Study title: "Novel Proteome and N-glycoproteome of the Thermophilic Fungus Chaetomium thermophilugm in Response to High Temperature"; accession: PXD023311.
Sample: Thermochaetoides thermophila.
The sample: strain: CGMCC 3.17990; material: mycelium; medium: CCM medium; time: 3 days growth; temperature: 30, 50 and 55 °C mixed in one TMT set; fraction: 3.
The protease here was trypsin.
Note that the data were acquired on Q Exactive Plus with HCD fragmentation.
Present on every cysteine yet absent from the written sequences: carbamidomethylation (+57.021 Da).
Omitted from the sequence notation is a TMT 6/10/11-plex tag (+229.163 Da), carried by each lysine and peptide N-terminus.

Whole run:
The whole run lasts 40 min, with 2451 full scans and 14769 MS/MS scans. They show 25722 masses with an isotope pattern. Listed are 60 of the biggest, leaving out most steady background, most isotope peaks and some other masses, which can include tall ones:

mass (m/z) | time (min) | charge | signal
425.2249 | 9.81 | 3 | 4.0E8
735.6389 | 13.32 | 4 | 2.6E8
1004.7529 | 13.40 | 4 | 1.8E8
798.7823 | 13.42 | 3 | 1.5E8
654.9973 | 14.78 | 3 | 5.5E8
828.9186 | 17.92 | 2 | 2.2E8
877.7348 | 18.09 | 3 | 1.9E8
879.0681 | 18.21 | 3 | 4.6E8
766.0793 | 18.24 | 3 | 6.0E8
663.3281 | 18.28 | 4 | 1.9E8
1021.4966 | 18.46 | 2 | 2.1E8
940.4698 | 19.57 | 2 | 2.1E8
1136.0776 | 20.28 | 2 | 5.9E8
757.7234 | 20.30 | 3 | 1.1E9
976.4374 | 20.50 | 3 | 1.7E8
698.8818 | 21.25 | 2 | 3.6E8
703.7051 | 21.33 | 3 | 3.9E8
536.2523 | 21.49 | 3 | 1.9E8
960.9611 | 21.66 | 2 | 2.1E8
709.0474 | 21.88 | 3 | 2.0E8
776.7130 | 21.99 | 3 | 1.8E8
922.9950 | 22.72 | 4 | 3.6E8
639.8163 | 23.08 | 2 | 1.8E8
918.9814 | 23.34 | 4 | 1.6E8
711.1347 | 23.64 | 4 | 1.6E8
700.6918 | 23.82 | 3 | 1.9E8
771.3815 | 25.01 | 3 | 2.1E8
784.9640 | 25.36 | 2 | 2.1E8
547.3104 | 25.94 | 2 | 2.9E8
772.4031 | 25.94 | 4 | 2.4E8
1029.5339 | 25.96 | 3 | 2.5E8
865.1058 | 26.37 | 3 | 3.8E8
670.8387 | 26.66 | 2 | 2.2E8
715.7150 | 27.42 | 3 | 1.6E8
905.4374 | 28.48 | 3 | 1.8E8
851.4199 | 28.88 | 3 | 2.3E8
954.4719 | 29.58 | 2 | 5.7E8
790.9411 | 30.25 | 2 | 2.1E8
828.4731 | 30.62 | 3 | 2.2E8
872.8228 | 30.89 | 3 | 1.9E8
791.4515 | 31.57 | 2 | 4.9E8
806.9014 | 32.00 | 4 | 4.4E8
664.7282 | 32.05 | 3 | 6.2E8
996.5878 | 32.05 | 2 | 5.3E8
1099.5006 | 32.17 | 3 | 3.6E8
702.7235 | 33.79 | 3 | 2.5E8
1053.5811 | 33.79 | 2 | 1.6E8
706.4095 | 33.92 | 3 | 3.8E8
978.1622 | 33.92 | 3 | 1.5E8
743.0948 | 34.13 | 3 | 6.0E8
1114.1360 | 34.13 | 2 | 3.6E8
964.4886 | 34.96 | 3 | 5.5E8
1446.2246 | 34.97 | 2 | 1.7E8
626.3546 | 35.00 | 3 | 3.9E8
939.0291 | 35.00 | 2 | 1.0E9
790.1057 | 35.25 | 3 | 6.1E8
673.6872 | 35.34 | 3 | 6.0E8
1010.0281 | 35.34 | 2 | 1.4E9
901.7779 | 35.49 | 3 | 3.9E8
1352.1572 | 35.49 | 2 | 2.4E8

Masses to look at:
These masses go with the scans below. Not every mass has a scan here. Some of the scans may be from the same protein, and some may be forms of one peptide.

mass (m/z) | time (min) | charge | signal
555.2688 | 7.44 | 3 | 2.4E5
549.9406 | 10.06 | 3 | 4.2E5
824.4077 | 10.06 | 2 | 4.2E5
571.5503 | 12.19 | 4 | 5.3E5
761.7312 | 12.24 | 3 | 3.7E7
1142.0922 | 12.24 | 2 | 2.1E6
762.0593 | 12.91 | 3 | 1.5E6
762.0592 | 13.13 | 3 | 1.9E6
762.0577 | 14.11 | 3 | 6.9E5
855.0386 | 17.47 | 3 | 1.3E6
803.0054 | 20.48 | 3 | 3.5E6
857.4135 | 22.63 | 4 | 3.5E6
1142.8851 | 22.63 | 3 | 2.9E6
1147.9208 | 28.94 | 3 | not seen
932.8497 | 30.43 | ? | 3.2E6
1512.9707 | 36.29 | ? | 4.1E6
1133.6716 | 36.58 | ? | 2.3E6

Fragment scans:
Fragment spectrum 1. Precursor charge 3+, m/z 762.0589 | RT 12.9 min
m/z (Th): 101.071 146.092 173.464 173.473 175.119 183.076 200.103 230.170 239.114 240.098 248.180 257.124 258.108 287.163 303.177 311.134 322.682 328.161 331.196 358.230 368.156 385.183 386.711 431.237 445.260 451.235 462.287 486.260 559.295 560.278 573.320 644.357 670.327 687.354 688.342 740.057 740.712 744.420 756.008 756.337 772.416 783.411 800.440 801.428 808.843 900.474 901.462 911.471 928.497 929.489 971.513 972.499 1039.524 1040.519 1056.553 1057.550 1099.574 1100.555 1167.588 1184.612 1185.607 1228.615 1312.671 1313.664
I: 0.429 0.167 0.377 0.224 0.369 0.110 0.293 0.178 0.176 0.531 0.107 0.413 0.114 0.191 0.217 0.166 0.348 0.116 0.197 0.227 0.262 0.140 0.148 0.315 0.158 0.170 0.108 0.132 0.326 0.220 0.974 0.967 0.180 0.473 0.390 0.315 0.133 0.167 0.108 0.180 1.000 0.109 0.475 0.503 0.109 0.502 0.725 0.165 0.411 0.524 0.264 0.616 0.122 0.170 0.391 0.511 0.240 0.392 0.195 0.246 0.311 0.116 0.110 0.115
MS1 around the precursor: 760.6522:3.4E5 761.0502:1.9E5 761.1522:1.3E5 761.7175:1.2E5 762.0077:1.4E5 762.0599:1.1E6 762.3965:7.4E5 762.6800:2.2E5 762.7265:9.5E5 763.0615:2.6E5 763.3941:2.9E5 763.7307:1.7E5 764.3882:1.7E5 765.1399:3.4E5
Interpretation: QSQAQQAQ(deam)QQQLQQQQR 50%; QSQAQQ(deam)AQQQQLQQQQR 35%; QSQAQQAQQQQLQQQQR via the M+1 peak 10%
Source protein: Transcription factor BYE1 (CTHT_0064100, G0SEK8, Chaetomium thermophilum)
Annotated peaks, assuming the first: 101.071 = imm(Q), 175.119 = y1, 200.103 = internal-QA, 230.170 = tag ion, 257.124 = internal-QQ, 258.108 = internal-Q(deam)Q, 303.177 = y2, 328.161 = internal-QAQ, 358.230 = b1, 385.183 = internal-QQQ, 431.237 = y3, 445.260 = b2, 559.295 = y4, 573.320 = b3, 644.357 = b4, 670.327 = y5-NH3, 687.354 = y5, 744.420 = a5, 772.416 = b5, 783.411 = y6-NH3, 800.440 = y6, 900.474 = b6, 911.471 = y7-NH3, 928.497 = y7, 971.513 = b7, 1039.524 = y8-NH3, 1056.553 = y8, 1057.550 = y8 M+1, 1100.555 = b8, 1167.588 = y9-NH3, 1184.612 = y9, 1185.607 = y9 M+1, 1228.615 = b9, 1313.664 = y10

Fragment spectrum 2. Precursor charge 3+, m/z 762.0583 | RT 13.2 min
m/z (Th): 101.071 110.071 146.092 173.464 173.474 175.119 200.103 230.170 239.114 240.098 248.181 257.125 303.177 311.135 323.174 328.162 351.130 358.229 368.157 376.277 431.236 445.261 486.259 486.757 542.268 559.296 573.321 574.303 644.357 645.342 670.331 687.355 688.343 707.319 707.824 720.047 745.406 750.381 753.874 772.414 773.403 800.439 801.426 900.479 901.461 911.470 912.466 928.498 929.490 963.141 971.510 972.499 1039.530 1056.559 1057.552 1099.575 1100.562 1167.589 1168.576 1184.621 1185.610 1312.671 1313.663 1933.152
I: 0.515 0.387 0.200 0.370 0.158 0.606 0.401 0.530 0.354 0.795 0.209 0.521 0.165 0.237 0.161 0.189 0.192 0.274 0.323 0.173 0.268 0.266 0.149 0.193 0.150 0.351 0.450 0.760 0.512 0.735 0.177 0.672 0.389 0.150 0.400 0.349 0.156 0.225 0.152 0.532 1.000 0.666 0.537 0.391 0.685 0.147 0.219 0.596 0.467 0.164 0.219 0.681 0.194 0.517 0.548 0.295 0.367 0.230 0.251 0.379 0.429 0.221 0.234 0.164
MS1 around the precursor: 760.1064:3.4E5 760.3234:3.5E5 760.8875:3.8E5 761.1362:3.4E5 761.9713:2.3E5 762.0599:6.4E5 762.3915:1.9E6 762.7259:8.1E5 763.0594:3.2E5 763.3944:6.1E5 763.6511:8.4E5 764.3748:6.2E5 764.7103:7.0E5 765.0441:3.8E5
Interpretation: QSQ(deam)AQQAQQQQLQQQQR 40%; QSQAQQAQQ(deam)QQLQQQQR 20%; QSQAQQAQQQQLQQQQR via the M+1 peak 10%; QSQAQQAQ(deam)QQQLQQQQR 10%
Source protein: Transcription factor BYE1 (CTHT_0064100, G0SEK8, Chaetomium thermophilum), if the peptide is right
Annotated peaks, assuming the first: 101.071 = imm(Q), 175.119 = y1, 200.103 = internal-AQ, 230.170 = tag ion, 257.125 = internal-QQ, 303.177 = y2, 328.162 = internal-AQQ, 358.229 = b1, 431.236 = y3, 445.261 = b2, 542.268 = y4-NH3, 559.296 = y4, 574.303 = b3, 645.342 = b4, 670.331 = y5-NH3, 687.355 = y5, 745.406 = a5, 773.403 = b5, 800.439 = y6, 901.461 = b6, 911.470 = y7-NH3, 928.498 = y7, 972.499 = b7, 1039.530 = y8-NH3, 1056.559 = y8, 1100.562 = b8, 1167.589 = y9-NH3, 1184.621 = y9, 1312.671 = y10, 1313.663 = y10 M+1

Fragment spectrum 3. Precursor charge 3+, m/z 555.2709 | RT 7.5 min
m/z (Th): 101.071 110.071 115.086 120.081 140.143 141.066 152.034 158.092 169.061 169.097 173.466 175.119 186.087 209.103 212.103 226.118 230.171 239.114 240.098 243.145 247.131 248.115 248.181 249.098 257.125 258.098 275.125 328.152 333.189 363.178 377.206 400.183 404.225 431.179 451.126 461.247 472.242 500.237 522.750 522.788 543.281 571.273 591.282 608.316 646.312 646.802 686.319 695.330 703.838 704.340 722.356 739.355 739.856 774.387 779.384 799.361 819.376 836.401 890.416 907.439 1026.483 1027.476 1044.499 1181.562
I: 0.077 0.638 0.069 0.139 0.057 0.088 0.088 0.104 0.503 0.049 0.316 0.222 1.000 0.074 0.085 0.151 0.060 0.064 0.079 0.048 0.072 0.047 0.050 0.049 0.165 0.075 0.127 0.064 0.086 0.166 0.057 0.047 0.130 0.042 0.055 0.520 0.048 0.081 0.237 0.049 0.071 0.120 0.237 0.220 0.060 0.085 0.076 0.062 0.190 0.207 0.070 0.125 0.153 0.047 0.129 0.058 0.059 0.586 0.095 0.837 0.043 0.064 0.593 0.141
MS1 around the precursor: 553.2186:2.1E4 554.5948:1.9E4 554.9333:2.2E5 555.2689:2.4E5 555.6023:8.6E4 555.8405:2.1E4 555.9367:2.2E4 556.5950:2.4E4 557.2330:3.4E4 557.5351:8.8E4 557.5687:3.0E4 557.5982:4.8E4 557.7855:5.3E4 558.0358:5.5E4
Interpretation: M(ox)EQQQQQQSQR 90%
Source protein: SET domain-containing protein (CTHT_0030360, G0S3R6, Chaetomium thermophilum)
Annotated peaks: 101.071 = imm(Q), 158.092 = y1-NH3, 175.119 = y1, 230.171 = tag ion, 377.206 = b1, 571.273 = y9-NH3^2, 774.387 = y6, 890.416 = b5

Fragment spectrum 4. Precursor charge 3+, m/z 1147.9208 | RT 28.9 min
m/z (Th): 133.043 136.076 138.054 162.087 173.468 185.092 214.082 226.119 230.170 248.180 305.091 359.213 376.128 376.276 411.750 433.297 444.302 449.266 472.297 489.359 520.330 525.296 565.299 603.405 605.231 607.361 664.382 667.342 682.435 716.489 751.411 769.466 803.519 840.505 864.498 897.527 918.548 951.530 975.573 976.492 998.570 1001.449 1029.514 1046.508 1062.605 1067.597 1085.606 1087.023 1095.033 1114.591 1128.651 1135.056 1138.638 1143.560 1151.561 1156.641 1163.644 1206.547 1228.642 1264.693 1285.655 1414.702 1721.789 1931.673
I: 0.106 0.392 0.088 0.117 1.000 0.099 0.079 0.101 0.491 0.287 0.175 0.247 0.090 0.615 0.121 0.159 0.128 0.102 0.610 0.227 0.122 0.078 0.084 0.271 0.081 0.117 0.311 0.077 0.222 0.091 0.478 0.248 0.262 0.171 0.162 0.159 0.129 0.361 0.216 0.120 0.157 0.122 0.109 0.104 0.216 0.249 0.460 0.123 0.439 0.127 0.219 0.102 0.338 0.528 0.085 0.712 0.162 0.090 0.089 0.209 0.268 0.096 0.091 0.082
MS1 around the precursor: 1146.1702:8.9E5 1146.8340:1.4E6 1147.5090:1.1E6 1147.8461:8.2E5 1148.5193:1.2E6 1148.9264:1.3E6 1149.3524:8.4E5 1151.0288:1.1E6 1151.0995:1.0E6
Interpretation: EIPISAGTSAPPPSSVSGYEGNYSLSGSSGK 99%
Source protein: Uncharacterized protein (CTHT_0050330, G0SD06, Chaetomium thermophilum)
Annotated peaks: 136.076 = imm(Y), 185.092 = internal-PS, 230.170 = tag ion, 359.213 = b1, 376.276 = y1, 433.297 = y2, 444.302 = a2, 472.297 = b2, 520.330 = y3, 565.299 = internal-PPPSSV, 607.361 = y4, 664.382 = y5, 682.435 = b4, 751.411 = y6, 769.466 = b5, 840.505 = b6, 864.498 = y7, 897.527 = b7, 951.530 = y8, 998.570 = b8, 1046.508 = y19^2, 1067.597 = b9-H2O, 1085.606 = b9, 1095.033 = y20^2, 1114.591 = y9, 1128.651 = a10, 1135.056 = y21-NH3^2, 1138.638 = b10-H2O, 1143.560 = y21^2, 1156.641 = b10, 1228.642 = y10, 1285.655 = y11, 1414.702 = y12

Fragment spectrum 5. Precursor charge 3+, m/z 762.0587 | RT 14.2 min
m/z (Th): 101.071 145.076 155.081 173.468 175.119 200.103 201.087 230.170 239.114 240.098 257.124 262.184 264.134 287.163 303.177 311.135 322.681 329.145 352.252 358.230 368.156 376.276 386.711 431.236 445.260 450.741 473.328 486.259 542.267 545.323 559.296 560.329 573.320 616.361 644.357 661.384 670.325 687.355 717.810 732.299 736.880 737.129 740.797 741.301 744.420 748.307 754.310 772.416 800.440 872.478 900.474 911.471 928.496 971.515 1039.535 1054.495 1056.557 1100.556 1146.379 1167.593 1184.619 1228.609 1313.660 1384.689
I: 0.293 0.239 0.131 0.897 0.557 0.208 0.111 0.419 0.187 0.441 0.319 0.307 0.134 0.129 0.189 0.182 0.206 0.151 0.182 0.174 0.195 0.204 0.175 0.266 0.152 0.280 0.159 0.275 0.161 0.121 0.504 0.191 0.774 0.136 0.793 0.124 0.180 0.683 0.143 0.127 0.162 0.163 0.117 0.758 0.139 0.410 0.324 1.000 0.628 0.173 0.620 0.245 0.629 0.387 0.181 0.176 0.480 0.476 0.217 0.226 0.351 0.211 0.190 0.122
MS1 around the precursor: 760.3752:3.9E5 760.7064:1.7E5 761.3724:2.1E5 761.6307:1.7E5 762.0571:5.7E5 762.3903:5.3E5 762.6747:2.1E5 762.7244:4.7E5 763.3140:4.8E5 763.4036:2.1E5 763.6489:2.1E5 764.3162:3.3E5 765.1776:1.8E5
Interpretation: QSQAQQAQ(deam)QQQLQQQQR 99%
Source protein: Transcription factor BYE1 (CTHT_0064100, G0SEK8, Chaetomium thermophilum)
Annotated peaks: 101.071 = imm(Q), 175.119 = y1, 200.103 = internal-QA, 201.087 = internal-AQ(deam), 230.170 = tag ion, 257.124 = internal-QQ, 303.177 = y2, 329.145 = internal-QAQ(deam), 358.230 = b1, 431.236 = y3, 445.260 = b2, 542.267 = y4-NH3, 545.323 = a3, 559.296 = y4, 573.320 = b3, 616.361 = a4, 644.357 = b4, 670.325 = y5-NH3, 687.355 = y5, 744.420 = a5, 772.416 = b5, 800.440 = y6, 872.478 = a6, 900.474 = b6, 911.471 = y7-NH3, 928.496 = y7, 971.515 = b7, 1039.535 = y8-NH3, 1056.557 = y8, 1100.556 = b8, 1167.593 = y9-NH3, 1184.619 = y9, 1228.609 = b9, 1313.660 = y10, 1384.689 = y11

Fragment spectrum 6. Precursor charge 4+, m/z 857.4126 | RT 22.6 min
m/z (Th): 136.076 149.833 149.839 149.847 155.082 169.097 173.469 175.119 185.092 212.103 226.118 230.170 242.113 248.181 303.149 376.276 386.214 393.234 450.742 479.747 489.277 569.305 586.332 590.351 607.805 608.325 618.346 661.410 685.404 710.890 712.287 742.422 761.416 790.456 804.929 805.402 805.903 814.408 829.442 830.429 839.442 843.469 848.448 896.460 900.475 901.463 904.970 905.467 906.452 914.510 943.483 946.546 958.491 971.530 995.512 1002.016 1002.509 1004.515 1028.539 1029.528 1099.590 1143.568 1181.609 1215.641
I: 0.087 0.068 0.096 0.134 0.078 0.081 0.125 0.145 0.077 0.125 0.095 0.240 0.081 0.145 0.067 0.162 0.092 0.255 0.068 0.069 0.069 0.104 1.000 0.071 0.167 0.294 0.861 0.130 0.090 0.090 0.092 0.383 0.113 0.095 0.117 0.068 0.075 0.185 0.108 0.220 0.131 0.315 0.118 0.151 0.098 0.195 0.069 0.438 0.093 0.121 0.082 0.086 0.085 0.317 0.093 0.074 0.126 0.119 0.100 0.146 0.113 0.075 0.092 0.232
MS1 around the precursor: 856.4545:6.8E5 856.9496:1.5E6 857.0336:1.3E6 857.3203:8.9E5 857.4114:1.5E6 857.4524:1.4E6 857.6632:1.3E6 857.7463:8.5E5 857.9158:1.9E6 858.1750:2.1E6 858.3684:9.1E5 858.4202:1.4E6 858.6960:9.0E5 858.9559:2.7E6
Interpretation: YPQPN(deam)AGANADASAGPSPGSGTEQGATGVPSNLR 85%
Source protein: Zn(2)-C6 fungal-type domain-containing protein (CTHT_0031550, G0S4M6, Chaetomium thermophilum)
Annotated peaks: 136.076 = imm(Y), 155.082 = internal-GP, 175.119 = y1, 185.092 = internal-PS, 226.118 = internal-PQ, 230.170 = tag ion, 242.113 = internal-GPS, 393.234 = b1, 489.277 = y4, 569.305 = y5-NH3, 586.332 = y5, 590.351 = a3, 618.346 = b3, 685.404 = y6, 742.422 = y7, 805.402 = y17-H2O^2, 805.903 = y17-NH3^2, 814.408 = y17^2, 830.429 = b5, 843.469 = y8, 901.463 = b6, 906.452 = y19^2, 914.510 = y9, 958.491 = b7, 971.530 = y10, 1029.528 = b8, 1099.590 = y11, 1143.568 = b9

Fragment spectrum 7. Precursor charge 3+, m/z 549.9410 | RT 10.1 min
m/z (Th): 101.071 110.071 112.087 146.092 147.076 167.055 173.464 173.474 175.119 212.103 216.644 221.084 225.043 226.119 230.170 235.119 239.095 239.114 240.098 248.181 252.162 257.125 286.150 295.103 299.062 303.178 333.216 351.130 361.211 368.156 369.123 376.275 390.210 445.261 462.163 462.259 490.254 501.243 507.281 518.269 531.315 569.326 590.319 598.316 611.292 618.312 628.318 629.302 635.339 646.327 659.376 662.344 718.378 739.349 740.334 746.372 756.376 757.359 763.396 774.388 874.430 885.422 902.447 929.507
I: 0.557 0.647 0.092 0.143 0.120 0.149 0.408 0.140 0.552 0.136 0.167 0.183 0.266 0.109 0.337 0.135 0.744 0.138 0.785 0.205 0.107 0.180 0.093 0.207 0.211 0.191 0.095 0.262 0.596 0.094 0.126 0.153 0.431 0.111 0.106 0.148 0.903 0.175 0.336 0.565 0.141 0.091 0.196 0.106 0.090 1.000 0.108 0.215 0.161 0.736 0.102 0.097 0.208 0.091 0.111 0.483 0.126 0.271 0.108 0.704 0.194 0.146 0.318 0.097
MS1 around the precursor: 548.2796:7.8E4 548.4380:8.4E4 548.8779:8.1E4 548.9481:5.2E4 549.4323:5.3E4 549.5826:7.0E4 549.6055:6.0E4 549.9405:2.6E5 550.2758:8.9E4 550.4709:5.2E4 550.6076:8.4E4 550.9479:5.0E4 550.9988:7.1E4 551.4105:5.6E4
Compared with scan 3, this peptide measures about 15.99 Da lighter. Shared peaks include that scan's y1 and y6. Moved by the same mass: scan 3's b1 to 361.211, b5 to 874.430.
Interpretation: MEQQQQQQSQR 99%
Source protein: SET domain-containing protein (CTHT_0030360, G0S3R6, Chaetomium thermophilum)
Annotated peaks: 101.071 = imm(Q), 112.087 = imm(R-NH3), 175.119 = y1, 230.170 = tag ion, 257.125 = internal-QQ, 286.150 = y2-NH3, 303.178 = y2, 333.216 = a1, 361.211 = b1, 390.210 = y3, 462.259 = a2, 490.254 = b2, 501.243 = y4-NH3, 518.269 = y4, 590.319 = a3, 618.312 = b3, 628.318 = y5-H2O, 629.302 = y5-NH3, 646.327 = y5, 718.378 = a4, 746.372 = b4, 756.376 = y6-H2O, 757.359 = y6-NH3, 774.388 = y6, 874.430 = b5, 885.422 = y7-NH3, 902.447 = y7

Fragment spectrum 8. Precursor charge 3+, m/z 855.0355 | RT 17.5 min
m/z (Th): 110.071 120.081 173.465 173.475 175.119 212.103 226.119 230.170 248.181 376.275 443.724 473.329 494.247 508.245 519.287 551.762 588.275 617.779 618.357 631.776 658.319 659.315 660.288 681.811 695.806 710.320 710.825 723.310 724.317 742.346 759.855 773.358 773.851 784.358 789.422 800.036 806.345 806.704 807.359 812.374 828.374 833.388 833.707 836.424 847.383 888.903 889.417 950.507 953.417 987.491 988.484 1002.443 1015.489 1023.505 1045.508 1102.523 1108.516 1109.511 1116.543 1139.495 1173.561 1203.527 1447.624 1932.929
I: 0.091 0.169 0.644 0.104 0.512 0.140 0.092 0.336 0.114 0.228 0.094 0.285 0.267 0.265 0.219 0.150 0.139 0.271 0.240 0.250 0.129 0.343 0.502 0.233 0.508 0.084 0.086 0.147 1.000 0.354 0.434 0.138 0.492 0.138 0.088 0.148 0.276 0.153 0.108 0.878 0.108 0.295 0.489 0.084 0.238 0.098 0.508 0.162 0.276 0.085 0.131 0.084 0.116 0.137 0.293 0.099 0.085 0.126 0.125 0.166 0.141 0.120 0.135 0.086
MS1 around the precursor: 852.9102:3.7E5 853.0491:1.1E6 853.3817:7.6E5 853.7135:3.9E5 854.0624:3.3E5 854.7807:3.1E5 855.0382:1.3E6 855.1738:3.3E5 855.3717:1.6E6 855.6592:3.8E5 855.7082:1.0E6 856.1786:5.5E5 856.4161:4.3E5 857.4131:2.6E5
Interpretation: RECPNESCGAGVFM(ox)ASM(ox)QDR 99%
Source protein: 40S ribosomal protein S27a-like protein (CTHT_0018840, G0S2X5, Chaetomium thermophilum)
Annotated peaks: 120.081 = imm(F), 175.119 = y1, 230.170 = tag ion, 443.724 = b5^2, 508.245 = b6^2, 551.762 = b7^2, 588.275 = y5-CH4SO, 631.776 = b8^2, 658.319 = b3-NH3, 659.315 = y6-CH4SO, 660.288 = b9^2, 695.806 = b10^2, 723.310 = y6, 724.317 = b11^2, 773.851 = b12^2, 806.345 = y7-CH4SO, 833.707 = prec-CH4SO^3, 847.383 = b13^2, 953.417 = y8-CH4SO, 987.491 = a6, 1015.489 = b6, 1102.523 = b7, 1109.511 = y10-CH4SO, 1447.624 = b11

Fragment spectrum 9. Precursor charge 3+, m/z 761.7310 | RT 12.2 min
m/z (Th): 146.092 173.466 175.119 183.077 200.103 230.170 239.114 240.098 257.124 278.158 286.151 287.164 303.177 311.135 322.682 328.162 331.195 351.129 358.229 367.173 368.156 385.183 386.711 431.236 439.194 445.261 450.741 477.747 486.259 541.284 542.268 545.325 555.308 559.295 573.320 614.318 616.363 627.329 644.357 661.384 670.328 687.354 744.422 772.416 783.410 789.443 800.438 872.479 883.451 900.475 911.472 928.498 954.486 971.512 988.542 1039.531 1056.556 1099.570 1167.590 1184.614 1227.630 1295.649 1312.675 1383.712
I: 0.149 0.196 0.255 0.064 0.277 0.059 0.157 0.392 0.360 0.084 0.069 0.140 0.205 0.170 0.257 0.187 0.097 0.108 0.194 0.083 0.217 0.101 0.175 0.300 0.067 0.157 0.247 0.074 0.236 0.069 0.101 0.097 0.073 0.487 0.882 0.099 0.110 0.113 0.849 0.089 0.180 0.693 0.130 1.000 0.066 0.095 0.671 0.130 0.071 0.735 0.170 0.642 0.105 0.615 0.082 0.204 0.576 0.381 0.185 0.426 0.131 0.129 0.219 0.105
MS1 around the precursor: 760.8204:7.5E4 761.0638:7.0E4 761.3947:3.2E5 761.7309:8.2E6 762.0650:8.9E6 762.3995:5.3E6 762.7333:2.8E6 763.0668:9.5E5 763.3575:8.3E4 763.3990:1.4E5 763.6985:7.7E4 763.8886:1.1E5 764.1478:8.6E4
Relative to scan 5, this peptide measures about 0.98 Da lighter. The peaks in common include scan 5's y2, y3, y4, y5, y6, y7, y8 and y9. Moved by the same mass: that scan's b8 to 1099.570, b9 to 1227.630, y10 to 1312.675, y11 to 1383.712.
Interpretation: QSQAQQAQQQQLQQQQR 99%
Source protein: Transcription factor BYE1 (CTHT_0064100, G0SEK8, Chaetomium thermophilum)
Annotated peaks: 175.119 = y1, 200.103 = internal-QA, 230.170 = tag ion, 257.124 = internal-QQ, 286.151 = y2-NH3, 303.177 = y2, 328.162 = internal-QAQ, 358.229 = b1, 385.183 = internal-QQQ, 431.236 = y3, 445.261 = b2, 541.284 = y4-H2O, 542.268 = y4-NH3, 545.325 = a3, 555.308 = b3-H2O, 559.295 = y4, 573.320 = b3, 616.363 = a4, 627.329 = b4-NH3, 644.357 = b4, 670.328 = y5-NH3, 687.354 = y5, 744.422 = a5, 772.416 = b5, 783.410 = y6-NH3, 800.438 = y6, 872.479 = a6, 883.451 = b6-NH3, 900.475 = b6, 911.472 = y7-NH3, 928.498 = y7, 954.486 = b7-NH3, 971.512 = b7, 1039.531 = y8-NH3, 1056.556 = y8, 1099.570 = b8, 1167.590 = y9-NH3, 1184.614 = y9, 1227.630 = b9, 1295.649 = y10-NH3, 1312.675 = y10, 1383.712 = y11

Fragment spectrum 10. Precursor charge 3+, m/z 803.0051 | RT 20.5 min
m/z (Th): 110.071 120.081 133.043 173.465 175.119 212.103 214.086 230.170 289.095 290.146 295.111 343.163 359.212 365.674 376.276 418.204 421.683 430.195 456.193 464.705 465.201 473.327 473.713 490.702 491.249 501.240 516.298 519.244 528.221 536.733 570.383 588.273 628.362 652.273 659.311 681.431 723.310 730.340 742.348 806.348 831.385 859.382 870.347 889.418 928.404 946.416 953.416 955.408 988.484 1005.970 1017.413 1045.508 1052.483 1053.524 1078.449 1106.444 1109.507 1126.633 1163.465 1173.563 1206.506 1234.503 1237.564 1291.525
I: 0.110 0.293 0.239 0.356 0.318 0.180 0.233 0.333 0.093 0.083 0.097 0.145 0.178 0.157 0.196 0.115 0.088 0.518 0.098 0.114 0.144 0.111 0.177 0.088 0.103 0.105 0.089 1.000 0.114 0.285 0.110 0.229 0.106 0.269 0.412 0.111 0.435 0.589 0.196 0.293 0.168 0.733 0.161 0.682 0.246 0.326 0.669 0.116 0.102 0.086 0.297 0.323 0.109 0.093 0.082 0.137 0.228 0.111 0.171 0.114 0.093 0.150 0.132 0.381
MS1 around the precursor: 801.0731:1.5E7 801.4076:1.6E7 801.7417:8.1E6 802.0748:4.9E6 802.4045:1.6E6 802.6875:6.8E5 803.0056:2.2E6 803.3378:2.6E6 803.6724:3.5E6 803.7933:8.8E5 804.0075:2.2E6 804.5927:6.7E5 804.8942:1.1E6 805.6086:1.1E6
Compared with scan 8, the neutral mass is about 156.09 Da lighter. The peaks in common include that scan's y1 and y6. Moved by the same mass: scan 8's b6 to 859.382 (b5 here), b7 to 946.416 (b6 here), b11 to 1291.525 (b10 here).
Interpretation: ECPNESCGAGVFM(ox)ASM(ox)QDR 99%
Source protein: 40S ribosomal protein S27a-like protein (CTHT_0018840, G0S2X5, Chaetomium thermophilum)
Annotated peaks: 120.081 = imm(F), 133.043 = imm(C(cam)), 175.119 = y1, 212.103 = internal-PN, 230.170 = tag ion, 289.095 = internal-CGA, 290.146 = y2, 295.111 = internal-FM(ox), 359.212 = b1, 418.204 = y3, 491.249 = a2, 501.240 = y4-CH4SO, 519.244 = b2, 588.273 = y5-CH4SO, 652.273 = y5, 659.311 = y6-CH4SO, 723.310 = y6, 730.340 = b4, 806.348 = y7-CH4SO, 831.385 = a5, 859.382 = b5, 870.347 = y7, 928.404 = b6-H2O, 946.416 = b6, 953.416 = y8-CH4SO, 1017.413 = y8, 1052.483 = y9-CH4SO, 1078.449 = a7, 1106.444 = b7, 1109.507 = y10-CH4SO, 1163.465 = b8, 1206.506 = a9, 1234.503 = b9, 1237.564 = y12-CH4SO, 1291.525 = b10

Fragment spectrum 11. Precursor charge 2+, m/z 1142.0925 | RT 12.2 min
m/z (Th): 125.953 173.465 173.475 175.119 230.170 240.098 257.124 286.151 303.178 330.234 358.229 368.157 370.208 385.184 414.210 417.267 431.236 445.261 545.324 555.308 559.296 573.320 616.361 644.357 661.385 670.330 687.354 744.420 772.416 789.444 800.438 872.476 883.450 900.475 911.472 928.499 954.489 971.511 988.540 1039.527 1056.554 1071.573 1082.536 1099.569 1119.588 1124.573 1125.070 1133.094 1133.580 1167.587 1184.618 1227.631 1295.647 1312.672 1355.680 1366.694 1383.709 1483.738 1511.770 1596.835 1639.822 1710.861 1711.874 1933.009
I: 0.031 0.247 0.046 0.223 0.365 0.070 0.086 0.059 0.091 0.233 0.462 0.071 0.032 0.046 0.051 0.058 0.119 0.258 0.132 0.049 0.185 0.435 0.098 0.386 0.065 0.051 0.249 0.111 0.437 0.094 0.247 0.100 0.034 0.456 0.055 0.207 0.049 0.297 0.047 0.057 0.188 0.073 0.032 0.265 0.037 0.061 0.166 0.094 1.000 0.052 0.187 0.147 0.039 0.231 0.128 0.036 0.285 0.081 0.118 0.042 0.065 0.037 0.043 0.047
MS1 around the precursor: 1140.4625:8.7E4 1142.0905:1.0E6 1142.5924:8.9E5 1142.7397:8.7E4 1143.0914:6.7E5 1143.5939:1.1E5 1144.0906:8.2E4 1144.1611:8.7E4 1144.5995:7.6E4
Same neutral mass as scan 9, in a different charge state and at about the same time. Recurring here: scan 9's y4, y5, y6, y7, y8, y9, y10 and y11.
Interpretation: QSQAQQAQQQQLQQQQR 99%
Source protein: Transcription factor BYE1 (CTHT_0064100, G0SEK8, Chaetomium thermophilum)
Annotated peaks: 175.119 = y1, 230.170 = tag ion, 257.124 = internal-QQ, 286.151 = y2-NH3, 303.178 = y2, 330.234 = a1, 358.229 = b1, 370.208 = internal-QQL, 385.184 = internal-QQQ, 414.210 = y3-NH3, 417.267 = a2, 431.236 = y3, 445.261 = b2, 545.324 = a3, 555.308 = b3-H2O, 559.296 = y4, 573.320 = b3, 616.361 = a4, 644.357 = b4, 670.330 = y5-NH3, 687.354 = y5, 744.420 = a5, 772.416 = b5, 800.438 = y6, 872.476 = a6, 883.450 = b6-NH3, 900.475 = b6, 911.472 = y7-NH3, 928.499 = y7, 954.489 = b7-NH3, 971.511 = b7, 1039.527 = y8-NH3, 1056.554 = y8, 1071.573 = a8, 1082.536 = b8-NH3, 1099.569 = b8, 1133.094 = prec-H2O^2, 1133.580 = prec-NH3^2, 1167.587 = y9-NH3, 1184.618 = y9, 1227.631 = b9, 1295.647 = y10-NH3, 1312.672 = y10, 1355.680 = b10, 1366.694 = y11-NH3, 1383.709 = y11, 1483.738 = b11, 1511.770 = y12, 1596.835 = b12, 1639.822 = y13, 1710.861 = y14, 1711.874 = y14 M+1

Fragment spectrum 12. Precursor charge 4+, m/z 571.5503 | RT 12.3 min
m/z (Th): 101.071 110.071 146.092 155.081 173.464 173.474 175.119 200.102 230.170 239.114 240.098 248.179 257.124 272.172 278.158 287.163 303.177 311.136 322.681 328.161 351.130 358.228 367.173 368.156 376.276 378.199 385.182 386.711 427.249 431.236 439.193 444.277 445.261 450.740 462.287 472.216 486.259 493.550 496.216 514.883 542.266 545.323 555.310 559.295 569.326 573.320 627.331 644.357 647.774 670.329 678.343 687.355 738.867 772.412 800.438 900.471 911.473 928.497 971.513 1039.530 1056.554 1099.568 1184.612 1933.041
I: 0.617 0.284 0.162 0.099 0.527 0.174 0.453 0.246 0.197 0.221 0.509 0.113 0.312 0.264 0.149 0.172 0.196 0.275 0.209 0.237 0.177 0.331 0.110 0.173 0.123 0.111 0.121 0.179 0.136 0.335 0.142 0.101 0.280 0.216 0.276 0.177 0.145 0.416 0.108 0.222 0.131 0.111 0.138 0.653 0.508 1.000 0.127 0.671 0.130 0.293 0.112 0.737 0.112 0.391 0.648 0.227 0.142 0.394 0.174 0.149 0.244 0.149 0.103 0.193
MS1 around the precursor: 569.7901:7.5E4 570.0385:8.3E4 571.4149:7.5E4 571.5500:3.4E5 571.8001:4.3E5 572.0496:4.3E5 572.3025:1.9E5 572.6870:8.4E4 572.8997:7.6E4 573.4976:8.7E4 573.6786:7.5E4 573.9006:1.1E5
Same neutral mass as scan 9, at another charge and at about the same time. Recurring here: that scan's y2, y3, y4, y5, y6, y7, y8 and y9.
Interpretation: QSQAQQAQQQQLQQQQR 99%
Source protein: Transcription factor BYE1 (CTHT_0064100, G0SEK8, Chaetomium thermophilum)
Annotated peaks: 101.071 = imm(Q), 175.119 = y1, 200.102 = internal-QA, 230.170 = tag ion, 257.124 = internal-QQ, 303.177 = y2, 328.161 = internal-QAQ, 358.228 = b1, 385.182 = internal-QQQ, 427.249 = b2-H2O, 431.236 = y3, 445.261 = b2, 542.266 = y4-NH3, 545.323 = a3, 555.310 = b3-H2O, 559.295 = y4, 573.320 = b3, 627.331 = b4-NH3, 644.357 = b4, 670.329 = y5-NH3, 687.355 = y5, 772.412 = b5, 800.438 = y6, 900.471 = b6, 911.473 = y7-NH3, 928.497 = y7, 971.513 = b7, 1039.530 = y8-NH3, 1056.554 = y8, 1099.568 = b8, 1184.612 = y9

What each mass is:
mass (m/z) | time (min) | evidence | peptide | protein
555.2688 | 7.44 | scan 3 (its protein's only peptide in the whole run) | M(ox)EQQQQQQSQR | SET domain-containing protein (G0S3R6) (rests on one peptide)
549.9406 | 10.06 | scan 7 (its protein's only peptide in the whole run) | MEQQQQQQSQR | SET domain-containing protein (G0S3R6) (rests on one peptide)
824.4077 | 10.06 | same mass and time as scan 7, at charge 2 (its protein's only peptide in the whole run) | MEQQQQQQSQR | SET domain-containing protein (G0S3R6) (rests on one peptide)
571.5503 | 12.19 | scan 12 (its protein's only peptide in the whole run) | QSQAQQAQQQQLQQQQR | Transcription factor BYE1 (G0SEK8) (rests on one peptide)
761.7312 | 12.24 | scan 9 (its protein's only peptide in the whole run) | QSQAQQAQQQQLQQQQR | Transcription factor BYE1 (G0SEK8) (rests on one peptide)
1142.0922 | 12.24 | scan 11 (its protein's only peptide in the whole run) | QSQAQQAQQQQLQQQQR | Transcription factor BYE1 (G0SEK8) (rests on one peptide)
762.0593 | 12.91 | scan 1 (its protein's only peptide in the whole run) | QSQAQQAQ(deam)QQQLQQQQR (modification uncertain) | Transcription factor BYE1 (G0SEK8) (rests on one peptide)
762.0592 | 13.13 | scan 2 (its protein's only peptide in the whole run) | QSQ(deam)AQQAQQQQLQQQQR (only a guess) | Transcription factor BYE1 (G0SEK8), if the peptide is right (rests on one peptide)
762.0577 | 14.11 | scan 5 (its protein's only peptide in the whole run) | QSQAQQAQ(deam)QQQLQQQQR | Transcription factor BYE1 (G0SEK8) (rests on one peptide)
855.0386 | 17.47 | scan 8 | RECPNESCGAGVFM(ox)ASM(ox)QDR | 40S ribosomal protein S27a-like protein (G0S2X5)
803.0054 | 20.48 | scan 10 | ECPNESCGAGVFM(ox)ASM(ox)QDR | 40S ribosomal protein S27a-like protein (G0S2X5)
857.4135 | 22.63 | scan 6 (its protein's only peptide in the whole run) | YPQPN(deam)AGANADASAGPSPGSGTEQGATGVPSNLR | Zn(2)-C6 fungal-type domain-containing protein (G0S4M6) (rests on one peptide)
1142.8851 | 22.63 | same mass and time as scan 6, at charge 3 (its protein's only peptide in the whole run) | YPQPN(deam)AGANADASAGPSPGSGTEQGATGVPSNLR | Zn(2)-C6 fungal-type domain-containing protein (G0S4M6) (rests on one peptide)
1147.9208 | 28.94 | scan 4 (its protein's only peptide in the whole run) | EIPISAGTSAPPPSSVSGYEGNYSLSGSSGK | Uncharacterized protein (G0SD06) (rests on one peptide)
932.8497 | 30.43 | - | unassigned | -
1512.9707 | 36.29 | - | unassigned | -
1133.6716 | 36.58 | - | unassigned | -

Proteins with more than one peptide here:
- Scans 8 and 10: 2 peptides of 40S ribosomal protein S27a-like protein (CTHT_0018840, G0S2X5, Chaetomium thermophilum). These scans cover residues 119-138 of its 154 residues.